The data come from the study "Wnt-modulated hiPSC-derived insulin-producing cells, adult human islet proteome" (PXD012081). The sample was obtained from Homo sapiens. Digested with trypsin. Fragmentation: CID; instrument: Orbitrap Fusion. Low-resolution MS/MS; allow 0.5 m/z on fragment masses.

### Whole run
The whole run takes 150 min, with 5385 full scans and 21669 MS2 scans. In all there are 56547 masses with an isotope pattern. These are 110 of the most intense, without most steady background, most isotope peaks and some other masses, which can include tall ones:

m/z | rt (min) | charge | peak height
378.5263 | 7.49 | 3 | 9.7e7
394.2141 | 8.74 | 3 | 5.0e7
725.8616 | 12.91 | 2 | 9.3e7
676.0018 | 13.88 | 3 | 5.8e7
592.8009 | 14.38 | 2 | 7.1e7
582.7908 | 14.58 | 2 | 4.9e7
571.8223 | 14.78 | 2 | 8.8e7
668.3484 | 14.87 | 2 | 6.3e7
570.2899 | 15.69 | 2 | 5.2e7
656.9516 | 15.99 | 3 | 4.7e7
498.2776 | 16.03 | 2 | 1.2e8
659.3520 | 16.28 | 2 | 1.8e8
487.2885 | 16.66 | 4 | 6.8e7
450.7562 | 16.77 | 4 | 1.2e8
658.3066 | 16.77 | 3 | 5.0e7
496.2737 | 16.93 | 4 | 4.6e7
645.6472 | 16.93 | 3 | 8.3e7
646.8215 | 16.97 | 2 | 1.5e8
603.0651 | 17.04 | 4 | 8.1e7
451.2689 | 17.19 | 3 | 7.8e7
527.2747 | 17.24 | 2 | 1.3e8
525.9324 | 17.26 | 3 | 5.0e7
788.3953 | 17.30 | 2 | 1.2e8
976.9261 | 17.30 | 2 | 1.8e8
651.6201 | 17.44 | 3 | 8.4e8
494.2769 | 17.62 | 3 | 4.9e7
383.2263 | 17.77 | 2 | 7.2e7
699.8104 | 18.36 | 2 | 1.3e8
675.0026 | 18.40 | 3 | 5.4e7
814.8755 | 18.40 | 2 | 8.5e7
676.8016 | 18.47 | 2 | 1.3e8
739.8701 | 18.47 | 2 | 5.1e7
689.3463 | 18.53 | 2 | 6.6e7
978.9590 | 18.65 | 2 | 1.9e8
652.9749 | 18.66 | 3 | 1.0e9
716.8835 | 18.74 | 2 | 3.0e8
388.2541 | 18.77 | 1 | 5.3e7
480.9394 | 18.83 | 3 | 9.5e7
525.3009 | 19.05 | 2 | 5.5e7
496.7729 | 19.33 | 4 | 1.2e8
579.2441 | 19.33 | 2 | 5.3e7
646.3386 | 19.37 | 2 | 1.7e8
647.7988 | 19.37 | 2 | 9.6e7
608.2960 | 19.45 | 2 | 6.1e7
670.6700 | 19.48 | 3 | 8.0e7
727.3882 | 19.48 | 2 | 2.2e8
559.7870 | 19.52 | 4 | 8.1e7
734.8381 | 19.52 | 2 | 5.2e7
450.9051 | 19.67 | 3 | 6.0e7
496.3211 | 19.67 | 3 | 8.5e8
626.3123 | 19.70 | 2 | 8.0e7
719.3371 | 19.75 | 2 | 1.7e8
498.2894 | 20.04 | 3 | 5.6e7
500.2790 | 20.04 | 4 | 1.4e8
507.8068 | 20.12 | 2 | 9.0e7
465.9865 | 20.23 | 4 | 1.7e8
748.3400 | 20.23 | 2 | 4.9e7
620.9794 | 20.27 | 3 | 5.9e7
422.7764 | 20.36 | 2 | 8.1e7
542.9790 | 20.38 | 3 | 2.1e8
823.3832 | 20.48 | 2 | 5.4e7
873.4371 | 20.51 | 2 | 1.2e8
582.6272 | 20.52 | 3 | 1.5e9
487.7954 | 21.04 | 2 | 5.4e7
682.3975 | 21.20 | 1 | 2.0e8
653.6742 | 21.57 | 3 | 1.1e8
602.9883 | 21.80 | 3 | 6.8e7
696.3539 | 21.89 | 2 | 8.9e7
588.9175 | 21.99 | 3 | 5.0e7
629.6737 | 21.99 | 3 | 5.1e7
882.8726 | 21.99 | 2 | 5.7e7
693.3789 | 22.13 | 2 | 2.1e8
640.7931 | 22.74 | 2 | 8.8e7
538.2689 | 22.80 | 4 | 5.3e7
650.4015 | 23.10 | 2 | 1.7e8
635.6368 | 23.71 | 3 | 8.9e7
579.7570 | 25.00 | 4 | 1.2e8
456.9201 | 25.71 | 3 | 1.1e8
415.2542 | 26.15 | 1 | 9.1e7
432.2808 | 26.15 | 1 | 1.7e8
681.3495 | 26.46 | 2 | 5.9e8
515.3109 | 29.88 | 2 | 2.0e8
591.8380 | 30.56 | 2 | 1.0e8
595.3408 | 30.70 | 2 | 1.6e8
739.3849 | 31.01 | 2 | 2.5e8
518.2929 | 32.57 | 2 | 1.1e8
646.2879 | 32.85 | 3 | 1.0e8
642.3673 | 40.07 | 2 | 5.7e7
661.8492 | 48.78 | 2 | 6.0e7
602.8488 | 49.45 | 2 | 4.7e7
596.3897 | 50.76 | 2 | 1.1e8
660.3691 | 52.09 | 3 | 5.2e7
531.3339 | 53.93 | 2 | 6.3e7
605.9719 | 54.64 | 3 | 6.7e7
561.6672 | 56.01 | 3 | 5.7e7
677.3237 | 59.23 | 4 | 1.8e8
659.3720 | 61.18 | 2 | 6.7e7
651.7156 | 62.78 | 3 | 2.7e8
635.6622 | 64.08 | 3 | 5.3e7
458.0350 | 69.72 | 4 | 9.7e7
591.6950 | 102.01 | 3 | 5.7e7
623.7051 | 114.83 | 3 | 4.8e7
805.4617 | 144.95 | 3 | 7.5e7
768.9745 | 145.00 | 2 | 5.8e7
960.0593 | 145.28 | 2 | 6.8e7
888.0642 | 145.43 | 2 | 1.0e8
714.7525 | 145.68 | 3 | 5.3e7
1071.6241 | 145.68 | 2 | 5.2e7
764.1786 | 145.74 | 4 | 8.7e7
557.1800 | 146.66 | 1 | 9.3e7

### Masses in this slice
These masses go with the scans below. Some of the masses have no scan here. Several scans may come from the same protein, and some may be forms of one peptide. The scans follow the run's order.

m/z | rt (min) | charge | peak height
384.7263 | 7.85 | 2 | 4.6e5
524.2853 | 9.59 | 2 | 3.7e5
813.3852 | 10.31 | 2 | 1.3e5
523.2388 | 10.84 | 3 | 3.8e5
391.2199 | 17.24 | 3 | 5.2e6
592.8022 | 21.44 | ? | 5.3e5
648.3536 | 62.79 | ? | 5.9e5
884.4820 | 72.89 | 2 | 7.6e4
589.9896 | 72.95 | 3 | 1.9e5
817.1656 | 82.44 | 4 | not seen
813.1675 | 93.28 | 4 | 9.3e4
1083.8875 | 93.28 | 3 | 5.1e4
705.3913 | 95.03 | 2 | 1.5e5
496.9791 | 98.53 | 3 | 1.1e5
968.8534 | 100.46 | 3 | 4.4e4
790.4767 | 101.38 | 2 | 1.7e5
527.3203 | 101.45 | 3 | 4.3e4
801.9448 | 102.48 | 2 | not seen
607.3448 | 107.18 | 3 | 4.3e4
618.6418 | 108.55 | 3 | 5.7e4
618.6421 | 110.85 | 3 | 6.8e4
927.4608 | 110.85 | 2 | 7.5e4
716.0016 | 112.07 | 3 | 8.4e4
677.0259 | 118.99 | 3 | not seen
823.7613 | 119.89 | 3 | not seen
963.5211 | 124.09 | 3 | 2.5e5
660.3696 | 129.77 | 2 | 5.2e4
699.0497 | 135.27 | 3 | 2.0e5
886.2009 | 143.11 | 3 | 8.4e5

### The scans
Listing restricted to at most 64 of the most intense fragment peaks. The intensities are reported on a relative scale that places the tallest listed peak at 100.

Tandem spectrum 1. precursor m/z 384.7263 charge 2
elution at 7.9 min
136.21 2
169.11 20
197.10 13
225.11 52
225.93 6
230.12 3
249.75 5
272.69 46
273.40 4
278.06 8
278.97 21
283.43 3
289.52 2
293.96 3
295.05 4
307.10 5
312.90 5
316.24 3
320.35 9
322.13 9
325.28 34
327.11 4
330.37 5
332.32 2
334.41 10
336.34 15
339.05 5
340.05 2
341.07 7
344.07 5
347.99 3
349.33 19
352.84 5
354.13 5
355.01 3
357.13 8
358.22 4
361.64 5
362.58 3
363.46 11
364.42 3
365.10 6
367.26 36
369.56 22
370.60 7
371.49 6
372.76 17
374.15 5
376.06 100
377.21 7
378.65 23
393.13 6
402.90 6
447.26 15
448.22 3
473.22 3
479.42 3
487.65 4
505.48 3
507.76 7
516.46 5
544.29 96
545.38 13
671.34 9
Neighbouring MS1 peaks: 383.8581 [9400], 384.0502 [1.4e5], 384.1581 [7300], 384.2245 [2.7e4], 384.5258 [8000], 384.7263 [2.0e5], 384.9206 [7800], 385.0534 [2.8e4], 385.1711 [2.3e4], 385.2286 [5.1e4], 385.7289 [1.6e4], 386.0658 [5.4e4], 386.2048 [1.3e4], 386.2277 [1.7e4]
Fragment annotation: no ion series assigned
Proposed peptides: no confident match

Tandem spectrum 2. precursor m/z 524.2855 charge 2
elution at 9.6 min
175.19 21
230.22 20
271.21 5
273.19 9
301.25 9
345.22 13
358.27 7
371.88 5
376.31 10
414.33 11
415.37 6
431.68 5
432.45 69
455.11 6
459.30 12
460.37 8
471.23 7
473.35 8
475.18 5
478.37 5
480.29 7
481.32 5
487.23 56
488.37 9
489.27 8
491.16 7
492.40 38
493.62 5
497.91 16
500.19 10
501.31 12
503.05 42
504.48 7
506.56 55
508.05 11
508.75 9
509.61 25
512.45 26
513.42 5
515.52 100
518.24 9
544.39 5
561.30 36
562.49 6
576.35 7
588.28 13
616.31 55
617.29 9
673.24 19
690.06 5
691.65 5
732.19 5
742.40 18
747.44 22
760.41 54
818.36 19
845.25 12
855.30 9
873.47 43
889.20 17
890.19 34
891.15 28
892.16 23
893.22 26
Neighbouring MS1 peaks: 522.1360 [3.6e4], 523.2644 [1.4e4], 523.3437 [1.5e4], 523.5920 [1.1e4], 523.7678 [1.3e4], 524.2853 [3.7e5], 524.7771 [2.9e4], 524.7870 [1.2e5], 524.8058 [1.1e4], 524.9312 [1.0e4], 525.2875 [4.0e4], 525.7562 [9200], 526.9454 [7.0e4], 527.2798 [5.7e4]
Fragment annotation: 515.52: p-H2O(2+); 432.45: y_4; 487.23: b_3; 616.31: b_4; 760.41: b_6; 873.47: b_7; 561.30: y_5; 747.44: y_7; 175.19: y_1; 673.24: b_5 or y_6-NH3; 742.40: b_6-H2O; 459.30: a_3; 414.33: y_4-H2O; 273.19: a_1; 301.25: b_1; 488.37: b_3+i; 617.29: b_4+i; 562.49: y_5+i; 271.21: y_2-NH3; 544.39: y_5-NH3
Proposed peptides:
1) (+229.16)-AGEEGSIR | 99%
Protein: Cell adhesion molecule 1 (CADM1, Q9BY67)

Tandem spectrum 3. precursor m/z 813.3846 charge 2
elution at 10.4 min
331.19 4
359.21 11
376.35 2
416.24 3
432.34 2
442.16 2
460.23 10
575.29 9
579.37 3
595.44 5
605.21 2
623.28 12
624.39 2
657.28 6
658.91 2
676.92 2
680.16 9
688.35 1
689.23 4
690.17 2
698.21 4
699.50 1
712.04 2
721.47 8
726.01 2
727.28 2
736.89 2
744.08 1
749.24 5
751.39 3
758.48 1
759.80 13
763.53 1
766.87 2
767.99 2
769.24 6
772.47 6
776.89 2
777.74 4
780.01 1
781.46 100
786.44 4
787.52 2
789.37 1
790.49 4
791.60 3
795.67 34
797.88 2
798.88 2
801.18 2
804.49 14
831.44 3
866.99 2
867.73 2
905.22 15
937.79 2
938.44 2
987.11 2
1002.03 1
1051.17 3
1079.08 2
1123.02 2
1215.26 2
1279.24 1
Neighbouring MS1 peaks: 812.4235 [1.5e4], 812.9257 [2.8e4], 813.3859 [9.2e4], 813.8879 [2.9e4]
Fragment annotation: 905.22: y_8; 460.23: b_2-H2O; 575.29: y_5; 721.47: b_4; 786.44: y_7-H2O; 331.19: b_1; 787.52: y_7-H2O+i
Proposed peptides:
1) (+229.16)-TM(+15.99)QN(+0.98)TNDVETAR | 90%
2) (+229.16)-TM(+15.99)Q(+0.98)NTNDVETAR | 5%
Protein: Catenin beta-1 (CTNNB1, P35222)

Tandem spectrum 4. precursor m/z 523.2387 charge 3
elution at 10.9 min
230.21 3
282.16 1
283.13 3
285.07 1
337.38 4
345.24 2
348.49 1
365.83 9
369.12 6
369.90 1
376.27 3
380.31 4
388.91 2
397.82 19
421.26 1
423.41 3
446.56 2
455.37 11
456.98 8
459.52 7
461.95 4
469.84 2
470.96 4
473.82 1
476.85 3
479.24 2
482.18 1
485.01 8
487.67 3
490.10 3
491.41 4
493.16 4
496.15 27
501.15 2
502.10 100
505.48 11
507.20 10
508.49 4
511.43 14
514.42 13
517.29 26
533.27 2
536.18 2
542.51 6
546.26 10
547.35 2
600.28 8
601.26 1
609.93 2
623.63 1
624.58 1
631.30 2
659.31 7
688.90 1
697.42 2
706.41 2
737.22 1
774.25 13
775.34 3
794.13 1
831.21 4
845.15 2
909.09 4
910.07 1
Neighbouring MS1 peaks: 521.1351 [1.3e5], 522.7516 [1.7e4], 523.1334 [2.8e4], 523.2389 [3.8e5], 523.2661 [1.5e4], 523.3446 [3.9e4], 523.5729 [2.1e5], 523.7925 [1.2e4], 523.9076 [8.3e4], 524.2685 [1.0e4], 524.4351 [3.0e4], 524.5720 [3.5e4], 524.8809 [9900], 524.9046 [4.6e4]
Fragment annotation: 517.29: p-H2O(3+); 397.82: y_6(2+); 511.43: y_8(2+); 774.25: b_5; 455.37: y_7(2+); 546.26: b_3; 485.01: y_3 or b_7(2+); 600.28: y_4; 659.31: b_4; 369.12: y_5(2+); 831.21: b_6; 775.34: b_5+i; 697.42: b_10(2+); 547.35: b_3+i; 601.26: y_4+i
Proposed peptides:
1) (+229.16)-DSNIN(+0.98)GHDYM(+15.99)R | 99%
Protein: Kinase D-interacting substrate of 220 kDa (KIDINS220, Q9ULH0)

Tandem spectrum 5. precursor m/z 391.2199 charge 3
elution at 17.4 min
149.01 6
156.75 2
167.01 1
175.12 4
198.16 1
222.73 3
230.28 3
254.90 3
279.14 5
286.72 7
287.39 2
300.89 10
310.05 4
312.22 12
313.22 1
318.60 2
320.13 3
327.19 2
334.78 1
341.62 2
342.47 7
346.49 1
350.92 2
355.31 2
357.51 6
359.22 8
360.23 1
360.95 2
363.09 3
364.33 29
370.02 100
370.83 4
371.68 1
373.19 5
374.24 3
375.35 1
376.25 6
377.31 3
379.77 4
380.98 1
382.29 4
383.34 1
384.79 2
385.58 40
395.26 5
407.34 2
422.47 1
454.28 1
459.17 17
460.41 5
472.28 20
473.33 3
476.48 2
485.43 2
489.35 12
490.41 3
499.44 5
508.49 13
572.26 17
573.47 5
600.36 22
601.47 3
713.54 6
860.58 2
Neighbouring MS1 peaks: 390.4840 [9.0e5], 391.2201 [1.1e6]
Fragment annotation: 385.58: p-H2O(3+); 600.36: b_3; 472.28: b_2; 459.17: y_3; 572.26: y_4; 312.22: y_2; 300.89: b_3(2+); 359.22: b_1; 286.72: y_4(2+); 713.54: b_4; 499.44: b_6(2+); 175.12: y_1; 601.47: b_3+i; 473.33: b_2+i; 407.34: y_6(2+); 860.58: b_5; 360.23: b_1+i
Proposed peptides:
1) (+229.16)-EIQLM(+15.99)HR | 99%
Protein: LLGL scribble cell polarity complex component 2 (LLGL2, Q6P1M3)

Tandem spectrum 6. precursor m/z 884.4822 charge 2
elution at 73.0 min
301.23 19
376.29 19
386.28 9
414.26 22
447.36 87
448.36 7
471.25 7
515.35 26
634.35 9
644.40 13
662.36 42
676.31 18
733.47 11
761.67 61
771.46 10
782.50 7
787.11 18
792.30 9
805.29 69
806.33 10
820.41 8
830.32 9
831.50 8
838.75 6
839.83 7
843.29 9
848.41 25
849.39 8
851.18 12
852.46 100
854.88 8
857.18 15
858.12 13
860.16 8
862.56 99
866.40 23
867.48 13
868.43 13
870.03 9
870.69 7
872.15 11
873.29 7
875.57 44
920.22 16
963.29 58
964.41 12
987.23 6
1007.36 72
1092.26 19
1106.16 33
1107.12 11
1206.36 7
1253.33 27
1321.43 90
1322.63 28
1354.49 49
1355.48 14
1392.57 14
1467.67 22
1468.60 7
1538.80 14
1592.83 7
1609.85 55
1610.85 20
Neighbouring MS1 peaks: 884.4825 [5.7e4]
Fragment annotation: 1321.43: b_10; 447.36: y_2; 1007.36: y_7; 805.29: y_5; 761.67: b_5; 963.29: b_7; 1354.49: y_10; 875.57: p-H2O(2+); 662.36: b_4; 1106.16: y_8; 1322.63: b_10+i; 1253.33: y_9; 515.35: b_3; 848.41: b_6; 1467.67: y_11; 414.26: b_2; 1092.26: b_8; 376.29: y_1; 301.23: b_1; 676.31: y_4; 920.22: y_6; 1392.57: b_11; 1355.48: y_10+i; 644.40: b_4-H2O; 964.41: b_7+i; 1107.12: y_8+i; 733.47: a_5; 806.33: y_5+i; 634.35: a_4; 386.28: a_2; 830.32: b_6-H2O; 849.39: b_6+i; 820.41: a_6; 1468.60: y_11+i; 448.36: y_2+i; 1206.36: b_9
Proposed peptides:
1) (+229.16)-AITFVSDENDAK(+229.16) | 99%
Protein: Spliceosome RNA helicase DDX39B (DDX39B, Q13838) (or a close relative)

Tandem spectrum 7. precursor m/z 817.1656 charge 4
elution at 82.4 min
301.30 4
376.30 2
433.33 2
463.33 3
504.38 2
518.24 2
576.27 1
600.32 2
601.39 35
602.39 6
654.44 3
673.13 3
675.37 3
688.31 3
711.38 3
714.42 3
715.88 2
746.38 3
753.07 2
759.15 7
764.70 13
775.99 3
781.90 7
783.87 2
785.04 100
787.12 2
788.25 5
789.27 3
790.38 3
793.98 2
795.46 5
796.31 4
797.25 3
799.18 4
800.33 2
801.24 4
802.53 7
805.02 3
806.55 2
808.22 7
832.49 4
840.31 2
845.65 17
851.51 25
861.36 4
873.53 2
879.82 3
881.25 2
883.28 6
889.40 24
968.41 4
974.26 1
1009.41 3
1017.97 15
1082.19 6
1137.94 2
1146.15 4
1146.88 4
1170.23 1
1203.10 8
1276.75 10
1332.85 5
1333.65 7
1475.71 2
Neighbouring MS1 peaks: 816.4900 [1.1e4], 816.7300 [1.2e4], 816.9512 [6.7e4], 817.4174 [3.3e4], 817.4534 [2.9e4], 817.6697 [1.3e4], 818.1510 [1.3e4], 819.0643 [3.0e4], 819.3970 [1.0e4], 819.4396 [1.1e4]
Fragment annotation: 601.39: y_4; 889.40: b_16(2+); 1017.97: b_19(2+); 1276.75: b_23(2+); 1203.10: b_22(2+); 1082.19: b_20(2+); 602.39: y_4+i; 861.36: y_6; 832.49: b_15(2+); 968.41: b_18(2+); 301.30: y_4(2+); 714.42: y_5; 654.44: b_11(2+); 711.38: b_12(2+); 433.33: y_2; 376.30: y_1; 504.38: y_3
Proposed peptides:
1) (+229.16)-GGPPGQFHDNANGGQNGTVQEIM(+15.99)IPAGK(+229.16) | 99%
Protein: Far upstream element-binding protein 2 (KHSRP, Q92945)

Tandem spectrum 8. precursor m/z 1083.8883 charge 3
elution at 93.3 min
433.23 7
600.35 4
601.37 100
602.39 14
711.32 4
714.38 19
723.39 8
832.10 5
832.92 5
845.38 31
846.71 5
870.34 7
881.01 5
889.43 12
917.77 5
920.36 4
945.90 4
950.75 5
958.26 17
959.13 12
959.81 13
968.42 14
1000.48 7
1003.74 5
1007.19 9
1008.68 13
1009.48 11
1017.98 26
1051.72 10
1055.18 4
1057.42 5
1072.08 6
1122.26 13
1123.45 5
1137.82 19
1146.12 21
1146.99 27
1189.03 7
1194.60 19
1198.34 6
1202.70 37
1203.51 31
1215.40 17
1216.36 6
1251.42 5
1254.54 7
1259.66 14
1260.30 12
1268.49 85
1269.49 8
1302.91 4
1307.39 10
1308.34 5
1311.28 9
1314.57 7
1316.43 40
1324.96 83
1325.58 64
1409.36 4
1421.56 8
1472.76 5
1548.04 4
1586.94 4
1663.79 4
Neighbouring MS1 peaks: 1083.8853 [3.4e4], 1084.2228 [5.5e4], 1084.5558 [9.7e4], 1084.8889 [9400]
Against scan 7, the neutral mass is about 15.99 Da lighter. Shared peaks include scan 7's b_15(2+), b_16(2+), b_18(2+), b_19(2+), b_22(2+), y_2, y_4 and y_5. Shifted by that mass, divided by the ion's charge: scan 7's b_23(2+) to 1268.49, y_6 to 845.38.
Fragment annotation: 601.37: y_4; 1268.49: b_23(2+); 1324.96: b_24(2+); 1316.43: b_24-H2O(2+) or b_24-NH3(2+); 1202.70: b_22(2+); 845.38: y_6; 1146.99: b_21(2+); 1017.98: b_19(2+); 1137.82: b_21-NH3(2+) or b_21-H2O(2+); 714.38: y_5; 958.26: y_7; 1215.40: y_9; 968.42: b_18(2+); 1259.66: b_23-H2O(2+); 602.39: y_4+i; 1122.26: b_9 or y_20(2+); 1008.68: b_19-H2O(2+); 959.81: b_18-NH3(2+) or b_18-H2O(2+); 889.43: b_16(2+); 959.13: y_7+i; 1307.39: b_11; 1007.19: b_8 or y_18(2+); 1421.56: b_12; 723.39: b_6; 1314.57: y_10; 870.34: b_7; 433.23: y_2; 1216.36: y_9+i; 1472.76: y_12; 917.77: b_17(2+); 1308.34: b_11+i; 832.10: b_15(2+); 1663.79: b_15; 711.32: b_12(2+)
Proposed peptides:
1) (+229.16)-GGPPGQFHDNANGGQNGTVQEIMIPAGK(+229.16) | 99%
Protein: Far upstream element-binding protein 2 (KHSRP, Q92945)

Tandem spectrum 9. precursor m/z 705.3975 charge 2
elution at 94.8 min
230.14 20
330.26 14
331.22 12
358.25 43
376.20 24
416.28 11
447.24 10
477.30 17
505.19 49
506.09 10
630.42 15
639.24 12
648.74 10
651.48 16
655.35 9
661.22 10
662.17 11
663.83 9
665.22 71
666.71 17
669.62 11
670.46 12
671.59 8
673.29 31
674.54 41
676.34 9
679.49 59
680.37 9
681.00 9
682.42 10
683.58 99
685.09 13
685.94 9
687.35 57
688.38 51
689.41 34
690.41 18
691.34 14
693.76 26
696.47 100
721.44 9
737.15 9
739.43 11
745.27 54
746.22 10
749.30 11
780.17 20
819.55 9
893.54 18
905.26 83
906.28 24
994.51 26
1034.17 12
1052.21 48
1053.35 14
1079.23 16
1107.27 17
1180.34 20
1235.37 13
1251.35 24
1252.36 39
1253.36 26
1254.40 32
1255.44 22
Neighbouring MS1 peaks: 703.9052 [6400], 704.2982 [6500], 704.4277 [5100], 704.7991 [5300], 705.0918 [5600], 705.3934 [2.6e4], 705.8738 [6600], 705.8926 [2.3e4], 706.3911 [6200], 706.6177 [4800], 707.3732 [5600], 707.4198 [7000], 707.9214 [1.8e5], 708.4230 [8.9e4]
Fragment annotation: 696.47: p-H2O(2+); 665.22: y_4; 745.27: b_4; 358.25: y_1-H2O; 376.20: y_1; 780.17: y_5; 893.54: y_6; 1079.23: y_7; 630.42: b_3; 447.24: y_2; 746.22: b_4+i
Proposed peptides:
1) (+229.16)-TWLDSMAK(+229.16) | 99%
Protein: Dedicator of cytokinesis protein 11 (DOCK11, Q5JSL3)

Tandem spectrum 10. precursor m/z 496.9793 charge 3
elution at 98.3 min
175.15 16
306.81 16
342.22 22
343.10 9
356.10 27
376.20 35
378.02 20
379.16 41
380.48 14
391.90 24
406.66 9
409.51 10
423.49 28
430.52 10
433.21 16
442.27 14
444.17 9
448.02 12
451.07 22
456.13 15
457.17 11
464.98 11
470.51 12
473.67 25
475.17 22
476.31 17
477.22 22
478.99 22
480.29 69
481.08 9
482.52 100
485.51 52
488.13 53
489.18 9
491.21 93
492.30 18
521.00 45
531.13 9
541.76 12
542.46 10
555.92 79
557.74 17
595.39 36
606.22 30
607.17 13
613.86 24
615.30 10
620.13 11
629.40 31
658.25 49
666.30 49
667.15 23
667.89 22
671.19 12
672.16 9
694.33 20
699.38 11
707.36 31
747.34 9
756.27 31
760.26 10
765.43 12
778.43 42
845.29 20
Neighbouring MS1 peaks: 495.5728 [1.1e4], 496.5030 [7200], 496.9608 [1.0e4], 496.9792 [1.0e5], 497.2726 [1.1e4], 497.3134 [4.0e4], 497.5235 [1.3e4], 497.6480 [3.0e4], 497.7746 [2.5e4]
Fragment annotation: 491.21: p-H2O(3+); 555.92: b_8(2+); 658.25: b_10(2+); 778.43: y_7; 379.16: y_3; 629.40: b_9(2+); 707.36: y_6; 606.22: y_5; 391.90: b_5(2+); 175.15: y_1; 306.81: b_3(2+); 442.27: b_6(2+); 607.17: y_5+i
Proposed peptides:
1) (+229.16)-RILVATNLFGR | 99%
Protein: Spliceosome RNA helicase DDX39B (DDX39B, Q13838) (or a close relative)

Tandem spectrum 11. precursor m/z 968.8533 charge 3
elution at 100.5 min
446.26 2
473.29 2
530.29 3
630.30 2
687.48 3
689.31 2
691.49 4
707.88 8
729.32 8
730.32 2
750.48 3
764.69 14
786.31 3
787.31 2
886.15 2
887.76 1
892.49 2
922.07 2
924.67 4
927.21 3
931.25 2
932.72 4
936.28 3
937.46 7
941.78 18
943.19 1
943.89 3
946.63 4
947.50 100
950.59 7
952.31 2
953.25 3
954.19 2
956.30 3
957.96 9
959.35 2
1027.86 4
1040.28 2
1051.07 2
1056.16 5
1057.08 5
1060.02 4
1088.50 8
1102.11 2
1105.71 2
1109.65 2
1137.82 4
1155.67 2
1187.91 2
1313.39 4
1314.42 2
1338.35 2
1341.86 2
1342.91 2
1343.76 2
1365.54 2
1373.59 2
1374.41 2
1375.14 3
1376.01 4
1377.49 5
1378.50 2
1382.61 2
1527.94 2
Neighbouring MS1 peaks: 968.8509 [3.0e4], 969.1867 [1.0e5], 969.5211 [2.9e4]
Fragment annotation: 764.69: b_11(2+); 957.96: b_14(2+); 1088.50: b_16(2+); 707.88: b_10(2+); 729.32: y_5; 1377.49: y_10; 1060.02: y_15(2+); 786.31: b_6; 530.29: y_3; 1187.91: b_18(2+); 630.30: b_4; 1527.94: b_11; 730.32: y_5+i; 1378.50: y_10+i; 787.31: b_6+i
Proposed peptides:
1) (+229.16)-SEALGVGDVK(+229.16)LPC(+57.02)EM(+15.99)DAQGPK(+229.16) | 99%
Protein: Testin (TES, Q9UGI8)

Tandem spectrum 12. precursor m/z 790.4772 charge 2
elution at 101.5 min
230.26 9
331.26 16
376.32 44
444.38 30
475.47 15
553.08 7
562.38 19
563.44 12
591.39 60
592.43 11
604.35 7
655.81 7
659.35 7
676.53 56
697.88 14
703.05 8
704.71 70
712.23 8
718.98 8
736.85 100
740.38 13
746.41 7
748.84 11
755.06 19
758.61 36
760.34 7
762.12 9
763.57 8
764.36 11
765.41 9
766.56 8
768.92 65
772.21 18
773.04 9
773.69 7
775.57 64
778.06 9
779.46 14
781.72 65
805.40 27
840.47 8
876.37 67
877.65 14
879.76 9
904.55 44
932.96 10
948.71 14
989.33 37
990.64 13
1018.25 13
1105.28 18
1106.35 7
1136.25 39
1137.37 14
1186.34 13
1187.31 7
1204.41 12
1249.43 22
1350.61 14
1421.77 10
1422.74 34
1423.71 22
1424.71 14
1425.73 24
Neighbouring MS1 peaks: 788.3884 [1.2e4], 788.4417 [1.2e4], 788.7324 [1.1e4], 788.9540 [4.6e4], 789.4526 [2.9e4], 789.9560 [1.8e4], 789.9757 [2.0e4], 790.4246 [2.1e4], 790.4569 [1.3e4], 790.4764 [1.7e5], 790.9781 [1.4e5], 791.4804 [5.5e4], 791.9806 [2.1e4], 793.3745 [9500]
Fragment annotation: 704.71: b_4; 876.37: y_6; 781.72: p-H2O(2+); 775.57: b_5; 591.39: b_3; 676.53: y_4; 904.55: b_6; 376.32: y_1; 989.33: y_7; 444.38: b_2; 805.40: y_5; 562.38: y_3; 331.26: b_1; 475.47: y_2; 990.64: a_7; 592.43: b_3+i; 659.35: y_4-NH3
Proposed peptides:
1) (+229.16)-TLFLAENSVK(+229.16) | 99%
Protein: Protein sidekick-2 (SDK2, Q58EX2)

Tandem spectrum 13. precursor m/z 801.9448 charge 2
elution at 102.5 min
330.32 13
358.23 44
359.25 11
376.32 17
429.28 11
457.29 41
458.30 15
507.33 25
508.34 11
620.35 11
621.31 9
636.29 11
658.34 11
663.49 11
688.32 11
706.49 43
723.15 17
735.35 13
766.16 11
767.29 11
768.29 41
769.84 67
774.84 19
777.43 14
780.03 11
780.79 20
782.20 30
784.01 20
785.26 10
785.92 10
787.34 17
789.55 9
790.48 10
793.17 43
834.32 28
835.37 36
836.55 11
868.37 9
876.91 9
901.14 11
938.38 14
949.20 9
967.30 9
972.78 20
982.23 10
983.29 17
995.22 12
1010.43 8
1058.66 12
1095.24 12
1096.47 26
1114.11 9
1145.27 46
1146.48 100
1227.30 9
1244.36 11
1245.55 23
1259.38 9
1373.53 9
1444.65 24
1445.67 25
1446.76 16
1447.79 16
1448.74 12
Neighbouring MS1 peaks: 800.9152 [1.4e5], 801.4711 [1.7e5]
Fragment annotation: 358.23: y_1-H2O; 793.17: p-H2O(2+); 706.49: b_4; 1096.47: b_8-H2O or y_8-NH3; 723.15: y_4; 376.32: y_1; 636.29: y_3; 688.32: b_4-H2O; 359.25: y_1-H2O+i; 967.30: b_7
Proposed peptides:
1) (+229.16)-M(+15.99)LSESSSFLK(+229.16) | 90%
Protein: C1GALT1-specific chaperone 1 (C1GALT1C1, Q96EU7)

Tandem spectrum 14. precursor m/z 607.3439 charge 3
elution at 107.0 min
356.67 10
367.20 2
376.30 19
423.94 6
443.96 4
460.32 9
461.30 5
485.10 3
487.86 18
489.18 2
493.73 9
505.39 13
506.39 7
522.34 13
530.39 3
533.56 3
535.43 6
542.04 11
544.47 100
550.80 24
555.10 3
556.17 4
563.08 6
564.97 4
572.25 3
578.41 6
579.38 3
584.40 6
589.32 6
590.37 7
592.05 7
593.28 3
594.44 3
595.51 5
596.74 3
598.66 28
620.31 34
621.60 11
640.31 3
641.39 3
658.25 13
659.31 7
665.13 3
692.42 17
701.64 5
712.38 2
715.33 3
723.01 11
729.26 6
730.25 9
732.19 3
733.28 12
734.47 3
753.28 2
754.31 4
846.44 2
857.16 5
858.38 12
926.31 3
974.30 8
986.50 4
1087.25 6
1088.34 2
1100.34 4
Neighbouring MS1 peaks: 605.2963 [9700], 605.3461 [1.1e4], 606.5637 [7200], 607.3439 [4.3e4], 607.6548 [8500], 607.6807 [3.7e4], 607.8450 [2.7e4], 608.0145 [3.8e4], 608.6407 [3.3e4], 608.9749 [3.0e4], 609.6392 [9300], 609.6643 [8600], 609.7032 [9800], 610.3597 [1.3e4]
Fragment annotation: 544.47: b_8(2+); 620.31: y_3; 376.30: y_1; 487.86: y_6(2+) or b_7(2+); 505.39: y_2; 658.25: b_10(2+) or y_10(2+); 733.28: y_4; 723.01: b_11(2+); 974.30: b_7 or y_6; 734.47: y_4+i
Proposed peptides:
1) (+229.16)-LYPEGGQLLDEK(+229.16) | 99%
Protein: Sestrin-2 (SESN2, P58004)

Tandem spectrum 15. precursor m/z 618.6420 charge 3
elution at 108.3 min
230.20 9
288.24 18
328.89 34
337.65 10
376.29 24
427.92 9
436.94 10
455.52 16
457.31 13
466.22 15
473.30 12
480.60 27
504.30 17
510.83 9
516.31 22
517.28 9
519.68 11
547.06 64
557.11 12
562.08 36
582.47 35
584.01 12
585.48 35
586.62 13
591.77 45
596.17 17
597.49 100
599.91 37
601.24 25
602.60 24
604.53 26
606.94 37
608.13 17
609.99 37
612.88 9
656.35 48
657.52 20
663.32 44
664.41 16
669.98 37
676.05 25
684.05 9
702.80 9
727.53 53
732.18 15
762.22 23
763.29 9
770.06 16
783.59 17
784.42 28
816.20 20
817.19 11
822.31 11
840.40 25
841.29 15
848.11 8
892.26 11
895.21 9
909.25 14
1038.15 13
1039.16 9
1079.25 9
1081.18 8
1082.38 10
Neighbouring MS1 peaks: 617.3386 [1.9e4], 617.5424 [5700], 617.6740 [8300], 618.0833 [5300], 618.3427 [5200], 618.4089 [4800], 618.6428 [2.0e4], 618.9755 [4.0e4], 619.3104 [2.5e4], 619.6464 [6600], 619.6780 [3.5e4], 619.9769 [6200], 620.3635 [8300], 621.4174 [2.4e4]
Fragment annotation: 547.06: b_7(2+); 727.53: b_10(2+); 656.35: b_4; 663.32: y_5; 669.98: b_9(2+); 599.91: y_9(2+); 585.48: b_3; 840.40: b_12(2+); 762.22: y_6; 516.31: y_4; 657.52: b_4+i; 816.20: b_5; 288.24: y_2; 596.17: b_8(2+); 455.52: y_7(2+); 664.41: y_5+i; 909.25: y_7; 457.31: b_2; 586.62: b_3+i; 473.30: b_6(2+); 817.19: b_5+i; 519.68: y_8(2+); 612.88: p-H2O(3+); 517.28: y_4+i
Proposed peptides:
1) (+229.16)-VQQAC(+57.02)EM(+15.99)VM(+15.99)DILR | 99%
Protein: Far upstream element-binding protein 2 (KHSRP, Q92945)

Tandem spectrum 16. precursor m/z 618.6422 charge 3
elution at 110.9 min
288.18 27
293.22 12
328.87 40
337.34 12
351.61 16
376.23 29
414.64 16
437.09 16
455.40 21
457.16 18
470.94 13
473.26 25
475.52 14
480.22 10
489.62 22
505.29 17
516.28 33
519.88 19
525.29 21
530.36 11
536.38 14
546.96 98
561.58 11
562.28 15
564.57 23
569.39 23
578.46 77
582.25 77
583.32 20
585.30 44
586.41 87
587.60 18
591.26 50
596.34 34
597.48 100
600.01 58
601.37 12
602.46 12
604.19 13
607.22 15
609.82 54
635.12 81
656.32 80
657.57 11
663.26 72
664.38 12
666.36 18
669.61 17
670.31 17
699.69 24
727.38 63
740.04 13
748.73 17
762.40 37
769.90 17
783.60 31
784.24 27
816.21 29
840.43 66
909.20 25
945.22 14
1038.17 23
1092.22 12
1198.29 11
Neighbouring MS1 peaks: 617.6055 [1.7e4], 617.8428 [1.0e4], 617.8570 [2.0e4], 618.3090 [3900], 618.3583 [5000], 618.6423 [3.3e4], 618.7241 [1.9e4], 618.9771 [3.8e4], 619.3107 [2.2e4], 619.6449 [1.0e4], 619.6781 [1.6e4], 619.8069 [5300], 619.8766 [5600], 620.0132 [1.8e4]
The same precursor as scan 15, but 3 min later. Recurring here: that scan's b_12(2+), y_2, y_4, y_5, y_6, y_7(2+), y_8(2+) and y_9(2+).
Fragment annotation: 546.96: b_7(2+); 635.12: y_10(2+); 656.32: b_4; 663.26: y_5; 840.43: b_12(2+); 727.38: b_10(2+); 600.01: y_9(2+); 585.30: b_3; 762.40: y_6; 596.34: b_8(2+); 516.28: y_4; 783.60: b_11(2+); 816.21: b_5; 288.18: y_2; 473.26: b_6(2+); 455.40: y_7(2+); 519.88: y_8(2+); 457.16: b_2; 664.38: y_5+i
Proposed peptides:
1) (+229.16)-VQQAC(+57.02)EM(+15.99)VM(+15.99)DILR | 99%
Protein: Far upstream element-binding protein 2 (KHSRP, Q92945)

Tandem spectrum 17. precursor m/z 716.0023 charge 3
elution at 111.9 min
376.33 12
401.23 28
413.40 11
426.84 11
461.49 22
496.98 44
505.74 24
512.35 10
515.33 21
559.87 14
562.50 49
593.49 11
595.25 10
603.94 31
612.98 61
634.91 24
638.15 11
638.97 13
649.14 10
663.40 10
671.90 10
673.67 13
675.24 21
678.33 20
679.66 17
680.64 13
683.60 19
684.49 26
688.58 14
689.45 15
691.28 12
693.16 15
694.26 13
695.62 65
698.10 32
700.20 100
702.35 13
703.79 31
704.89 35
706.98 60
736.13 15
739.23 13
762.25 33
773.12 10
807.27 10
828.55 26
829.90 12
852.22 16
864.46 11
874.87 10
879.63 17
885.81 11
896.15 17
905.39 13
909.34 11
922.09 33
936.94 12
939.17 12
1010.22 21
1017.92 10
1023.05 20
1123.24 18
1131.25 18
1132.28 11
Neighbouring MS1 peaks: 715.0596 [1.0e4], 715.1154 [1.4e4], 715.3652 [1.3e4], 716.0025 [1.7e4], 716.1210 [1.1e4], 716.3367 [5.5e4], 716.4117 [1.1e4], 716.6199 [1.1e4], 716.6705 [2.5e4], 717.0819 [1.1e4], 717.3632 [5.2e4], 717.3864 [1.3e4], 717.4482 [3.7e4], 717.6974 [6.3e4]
Fragment annotation: 612.98: b_9(2+); 562.50: b_8(2+); 922.09: b_14(2+) or y_7; 762.25: y_6; 603.94: b_9-H2O(2+) or y_10(2+); 401.23: y_3; 515.33: y_4; 675.24: y_5; 739.23: b_4; 512.35: y_8(2+)
Proposed peptides:
1) (+229.16)-TTC(+57.02)FLSALTC(+57.02)SC(+57.02)NPER | 99%
Protein: Lysine-specific demethylase 5A (KDM5A, P29375)

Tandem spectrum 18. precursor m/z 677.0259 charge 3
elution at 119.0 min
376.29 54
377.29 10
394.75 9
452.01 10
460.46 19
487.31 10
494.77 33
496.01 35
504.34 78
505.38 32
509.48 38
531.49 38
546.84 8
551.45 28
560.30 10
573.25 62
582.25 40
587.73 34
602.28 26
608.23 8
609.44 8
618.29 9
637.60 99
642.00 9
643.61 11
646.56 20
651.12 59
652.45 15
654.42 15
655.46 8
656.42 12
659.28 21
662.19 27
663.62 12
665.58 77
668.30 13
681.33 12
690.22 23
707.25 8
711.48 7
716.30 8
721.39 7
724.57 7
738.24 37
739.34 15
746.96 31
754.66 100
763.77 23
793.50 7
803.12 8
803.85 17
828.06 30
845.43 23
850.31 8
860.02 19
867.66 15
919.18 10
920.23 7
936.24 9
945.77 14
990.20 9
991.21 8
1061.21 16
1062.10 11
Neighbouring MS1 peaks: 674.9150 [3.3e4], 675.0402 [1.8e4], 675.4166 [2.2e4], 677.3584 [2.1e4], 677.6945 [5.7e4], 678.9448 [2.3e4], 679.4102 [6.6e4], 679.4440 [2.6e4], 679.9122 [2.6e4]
Fragment annotation: 504.34: y_2; 651.12: y_3; 376.29: y_1; 582.25: b_9(2+); 531.49: b_8(2+); 738.24: y_4; 496.01: b_7(2+); 505.38: y_2+i; 646.56: b_10(2+); 739.34: y_4+i; 377.29: y_1+i; 850.31: y_5-NH3; 721.39: y_4-NH3
Proposed peptides:
1) (+229.16)-ELGNFEAATESFQK(+229.16) | 99%
Protein: Tetratricopeptide repeat protein 13 (TTC13, Q8NBP0)

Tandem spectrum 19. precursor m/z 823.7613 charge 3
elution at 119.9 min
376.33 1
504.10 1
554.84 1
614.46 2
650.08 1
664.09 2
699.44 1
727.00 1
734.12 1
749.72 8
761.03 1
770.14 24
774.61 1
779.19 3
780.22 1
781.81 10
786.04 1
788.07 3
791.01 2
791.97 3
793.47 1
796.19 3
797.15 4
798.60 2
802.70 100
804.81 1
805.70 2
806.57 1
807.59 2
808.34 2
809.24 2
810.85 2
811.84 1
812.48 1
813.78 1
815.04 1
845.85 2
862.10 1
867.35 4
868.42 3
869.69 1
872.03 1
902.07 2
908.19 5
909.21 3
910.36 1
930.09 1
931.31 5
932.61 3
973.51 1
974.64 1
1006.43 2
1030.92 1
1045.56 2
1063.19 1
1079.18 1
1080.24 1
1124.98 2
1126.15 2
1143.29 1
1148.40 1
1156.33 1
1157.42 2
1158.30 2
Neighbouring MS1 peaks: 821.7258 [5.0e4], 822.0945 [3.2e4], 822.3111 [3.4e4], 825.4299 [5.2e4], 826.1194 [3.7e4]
Fragment annotation: 770.14: b_11(2+); 781.81: y_14(2+); 908.19: b_6; 931.31: y_9; 909.21: b_6+i; 779.19: b_5; 845.85: y_15(2+); 780.22: b_5+i
Proposed peptides:
1) (+229.16)-TSMTEEYRVPDGM(+15.99)VGLIIGR | 99%
Protein: Far upstream element-binding protein 2 (KHSRP, Q92945)

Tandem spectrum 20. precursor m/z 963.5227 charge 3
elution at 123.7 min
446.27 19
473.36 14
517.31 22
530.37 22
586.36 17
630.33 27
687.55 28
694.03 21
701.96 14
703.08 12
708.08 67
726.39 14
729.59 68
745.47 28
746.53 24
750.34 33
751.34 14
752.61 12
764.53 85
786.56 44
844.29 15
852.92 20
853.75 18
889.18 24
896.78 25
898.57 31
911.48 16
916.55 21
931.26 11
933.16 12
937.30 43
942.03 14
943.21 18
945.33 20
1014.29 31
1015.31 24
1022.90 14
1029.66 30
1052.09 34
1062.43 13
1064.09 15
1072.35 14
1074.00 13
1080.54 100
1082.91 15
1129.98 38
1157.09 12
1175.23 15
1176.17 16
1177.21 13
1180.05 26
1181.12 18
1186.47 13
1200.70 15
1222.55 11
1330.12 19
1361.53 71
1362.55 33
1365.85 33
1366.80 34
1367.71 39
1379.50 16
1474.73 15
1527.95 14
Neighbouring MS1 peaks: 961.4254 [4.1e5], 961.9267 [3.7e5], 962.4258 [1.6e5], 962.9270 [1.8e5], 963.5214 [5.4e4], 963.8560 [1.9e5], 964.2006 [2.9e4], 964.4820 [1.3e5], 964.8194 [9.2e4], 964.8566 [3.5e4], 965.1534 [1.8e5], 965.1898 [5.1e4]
Relative to scan 11, the neutral mass is about 15.99 Da lighter. The peaks in common include that scan's b_4, b_6, b_10(2+), b_11, b_11(2+), y_3 and y_5. Shifted by that mass, divided by the ion's charge: scan 11's b_16(2+) to 1080.54, b_18(2+) to 1180.05, y_10 to 1361.53, y_15(2+) to 1052.09.
Fragment annotation: 1080.54: b_16(2+); 764.53: b_11(2+); 1361.53: y_10; 729.59: y_5; 708.08: b_10(2+); 786.56: b_6; 1129.98: y_17(2+); 1052.09: y_15(2+); 1362.55: y_10+i; 1014.29: b_15-H2O(2+); 1029.66: a_9; 687.55: b_5; 630.33: b_4; 1180.05: b_18(2+); 517.31: b_3; 530.37: y_3; 916.55: y_12(2+); 446.27: b_2; 1474.73: y_11; 473.36: y_2; 701.96: y_15(3+); 1527.95: b_11; 1222.55: y_19(2+)
Proposed peptides:
1) (+229.16)-SEALGVGDVK(+229.16)LPC(+57.02)EMDAQGPK(+229.16) | 99%
Protein: Testin (TES, Q9UGI8)

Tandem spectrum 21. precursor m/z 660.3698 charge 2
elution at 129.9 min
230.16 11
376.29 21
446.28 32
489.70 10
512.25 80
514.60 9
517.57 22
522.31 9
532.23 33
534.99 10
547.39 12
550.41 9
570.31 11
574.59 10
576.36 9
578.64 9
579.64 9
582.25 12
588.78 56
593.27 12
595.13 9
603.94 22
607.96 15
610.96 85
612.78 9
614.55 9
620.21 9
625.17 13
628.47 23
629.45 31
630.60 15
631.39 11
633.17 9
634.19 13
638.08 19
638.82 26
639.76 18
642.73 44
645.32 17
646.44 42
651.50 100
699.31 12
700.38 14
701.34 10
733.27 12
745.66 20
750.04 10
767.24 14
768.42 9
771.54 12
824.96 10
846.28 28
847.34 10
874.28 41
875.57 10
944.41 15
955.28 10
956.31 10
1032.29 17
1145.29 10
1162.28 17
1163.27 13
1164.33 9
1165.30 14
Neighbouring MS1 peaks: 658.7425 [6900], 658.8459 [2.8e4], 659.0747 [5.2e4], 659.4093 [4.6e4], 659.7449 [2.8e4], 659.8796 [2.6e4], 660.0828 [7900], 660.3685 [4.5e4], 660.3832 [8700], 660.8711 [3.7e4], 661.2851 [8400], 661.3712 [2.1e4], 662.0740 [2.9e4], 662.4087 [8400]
Fragment annotation: 651.50: p-H2O(2+); 874.28: y_6; 446.28: b_2; 846.28: b_5; 1032.29: b_6; 733.27: b_4; 1145.29: b_7; 847.34: b_5+i
Proposed peptides:
1) (+229.16)-TDTWLWLR | 99%
Protein: Integrator complex subunit 10 (INTS10, Q9NVR2)

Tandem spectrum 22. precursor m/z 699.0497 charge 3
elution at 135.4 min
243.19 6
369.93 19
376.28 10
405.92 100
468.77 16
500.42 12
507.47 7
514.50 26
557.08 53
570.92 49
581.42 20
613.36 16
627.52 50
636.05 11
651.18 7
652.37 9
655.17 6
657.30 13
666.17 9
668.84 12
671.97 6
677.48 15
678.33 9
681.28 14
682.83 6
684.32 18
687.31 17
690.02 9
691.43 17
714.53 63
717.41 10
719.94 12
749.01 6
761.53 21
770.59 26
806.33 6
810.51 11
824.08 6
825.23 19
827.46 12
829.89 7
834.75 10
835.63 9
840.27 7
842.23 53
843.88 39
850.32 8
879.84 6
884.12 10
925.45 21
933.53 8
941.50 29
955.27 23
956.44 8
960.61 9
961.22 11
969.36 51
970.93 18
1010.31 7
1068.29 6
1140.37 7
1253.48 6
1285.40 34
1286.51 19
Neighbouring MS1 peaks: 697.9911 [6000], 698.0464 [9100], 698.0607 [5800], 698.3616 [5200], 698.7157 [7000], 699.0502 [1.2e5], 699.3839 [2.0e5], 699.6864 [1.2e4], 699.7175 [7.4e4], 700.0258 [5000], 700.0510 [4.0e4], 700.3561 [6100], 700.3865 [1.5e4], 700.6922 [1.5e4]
Fragment annotation: 405.92: b_5(2+); 714.53: y_6; 842.23: y_7; 627.52: b_9(2+); 570.92: b_8(2+); 843.88: b_13(2+); 1285.40: y_11; 514.50: b_7(2+); 770.59: b_12(2+); 955.27: y_8; 925.45: b_14(2+); 761.53: b_12-H2O(2+); 1286.51: y_11+i; 825.23: y_7-NH3; 691.43: b_10(2+); 657.30: y_5; 719.94: b_11(2+); 961.22: b_15(2+); 810.51: b_5; 834.75: b_13-H2O(2+); 884.12: y_15(2+); 850.32: b_6-NH3; 956.44: y_8+i; 1140.37: b_8; 1010.31: b_7-NH3; 243.19: b_2(2+); 749.01: y_13(2+); 806.33: y_14(2+); 1068.29: y_9; 1253.48: b_9
Proposed peptides:
1) (+229.16)-VRLPDGC(+57.02)LLQGTFYAR | 99%
Protein: UBX domain-containing protein 6 (UBXN6, Q9BZV1)

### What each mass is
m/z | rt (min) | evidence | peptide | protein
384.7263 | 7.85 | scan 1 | unknown | -
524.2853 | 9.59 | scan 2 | (+229.16)-AGEEGSIR | CADM1
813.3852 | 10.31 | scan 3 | (+229.16)-TM(+15.99)QN(+0.98)TNDVETAR (site uncertain) | CTNNB1
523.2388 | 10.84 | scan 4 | (+229.16)-DSNIN(+0.98)GHDYM(+15.99)R | KIDINS220
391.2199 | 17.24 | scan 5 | (+229.16)-EIQLM(+15.99)HR | LLGL2
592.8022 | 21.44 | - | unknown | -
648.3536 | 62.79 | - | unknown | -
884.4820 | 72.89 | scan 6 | (+229.16)-AITFVSDENDAK(+229.16) | DDX39B (or a close relative)
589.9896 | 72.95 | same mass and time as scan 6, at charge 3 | (+229.16)-AITFVSDENDAK(+229.16) | DDX39B (or a close relative)
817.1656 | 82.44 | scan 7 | (+229.16)-GGPPGQFHDNANGGQNGTVQEIM(+15.99)IPAGK(+229.16) | KHSRP
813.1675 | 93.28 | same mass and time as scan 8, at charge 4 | (+229.16)-GGPPGQFHDNANGGQNGTVQEIMIPAGK(+229.16) | KHSRP
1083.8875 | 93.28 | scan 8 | (+229.16)-GGPPGQFHDNANGGQNGTVQEIMIPAGK(+229.16) | KHSRP
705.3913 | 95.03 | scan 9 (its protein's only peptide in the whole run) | (+229.16)-TWLDSMAK(+229.16) | DOCK11 (rests on one peptide)
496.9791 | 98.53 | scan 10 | (+229.16)-RILVATNLFGR | DDX39B (or a close relative)
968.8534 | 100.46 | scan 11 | (+229.16)-SEALGVGDVK(+229.16)LPC(+57.02)EM(+15.99)DAQGPK(+229.16) | TES
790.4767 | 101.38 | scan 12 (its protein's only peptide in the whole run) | (+229.16)-TLFLAENSVK(+229.16) | SDK2 (rests on one peptide)
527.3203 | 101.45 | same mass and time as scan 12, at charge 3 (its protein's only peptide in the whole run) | (+229.16)-TLFLAENSVK(+229.16) | SDK2 (rests on one peptide)
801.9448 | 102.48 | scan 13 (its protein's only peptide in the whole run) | (+229.16)-M(+15.99)LSESSSFLK(+229.16) | C1GALT1C1 (rests on one peptide)
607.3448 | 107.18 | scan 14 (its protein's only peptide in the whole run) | (+229.16)-LYPEGGQLLDEK(+229.16) | SESN2 (rests on one peptide)
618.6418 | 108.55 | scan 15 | (+229.16)-VQQAC(+57.02)EM(+15.99)VM(+15.99)DILR | KHSRP
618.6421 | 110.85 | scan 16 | (+229.16)-VQQAC(+57.02)EM(+15.99)VM(+15.99)DILR | KHSRP
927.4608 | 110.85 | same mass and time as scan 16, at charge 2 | (+229.16)-VQQAC(+57.02)EM(+15.99)VM(+15.99)DILR | KHSRP
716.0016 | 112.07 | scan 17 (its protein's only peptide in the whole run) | (+229.16)-TTC(+57.02)FLSALTC(+57.02)SC(+57.02)NPER | KDM5A (rests on one peptide)
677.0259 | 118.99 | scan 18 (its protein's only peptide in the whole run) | (+229.16)-ELGNFEAATESFQK(+229.16) | TTC13 (rests on one peptide)
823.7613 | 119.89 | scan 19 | (+229.16)-TSMTEEYRVPDGM(+15.99)VGLIIGR | KHSRP
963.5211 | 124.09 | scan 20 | (+229.16)-SEALGVGDVK(+229.16)LPC(+57.02)EMDAQGPK(+229.16) | TES
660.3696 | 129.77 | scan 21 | (+229.16)-TDTWLWLR | INTS10
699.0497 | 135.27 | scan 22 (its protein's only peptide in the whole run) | (+229.16)-VRLPDGC(+57.02)LLQGTFYAR | UBXN6 (rests on one peptide)
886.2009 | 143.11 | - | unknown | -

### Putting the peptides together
- Scans 6 and 10: 2 peptides of Spliceosome RNA helicase DDX39B (DDX39B, Q13838). These scans cover residues 339-349 and 387-398 of its 428 residues. Each could also come from a close relative.
- Scans 7, 8, 15, 16 and 19: 3 peptides of Far upstream element-binding protein 2 (KHSRP, Q92945). These scans cover residues 143-162, 217-244 and 292-304 of its 711 residues.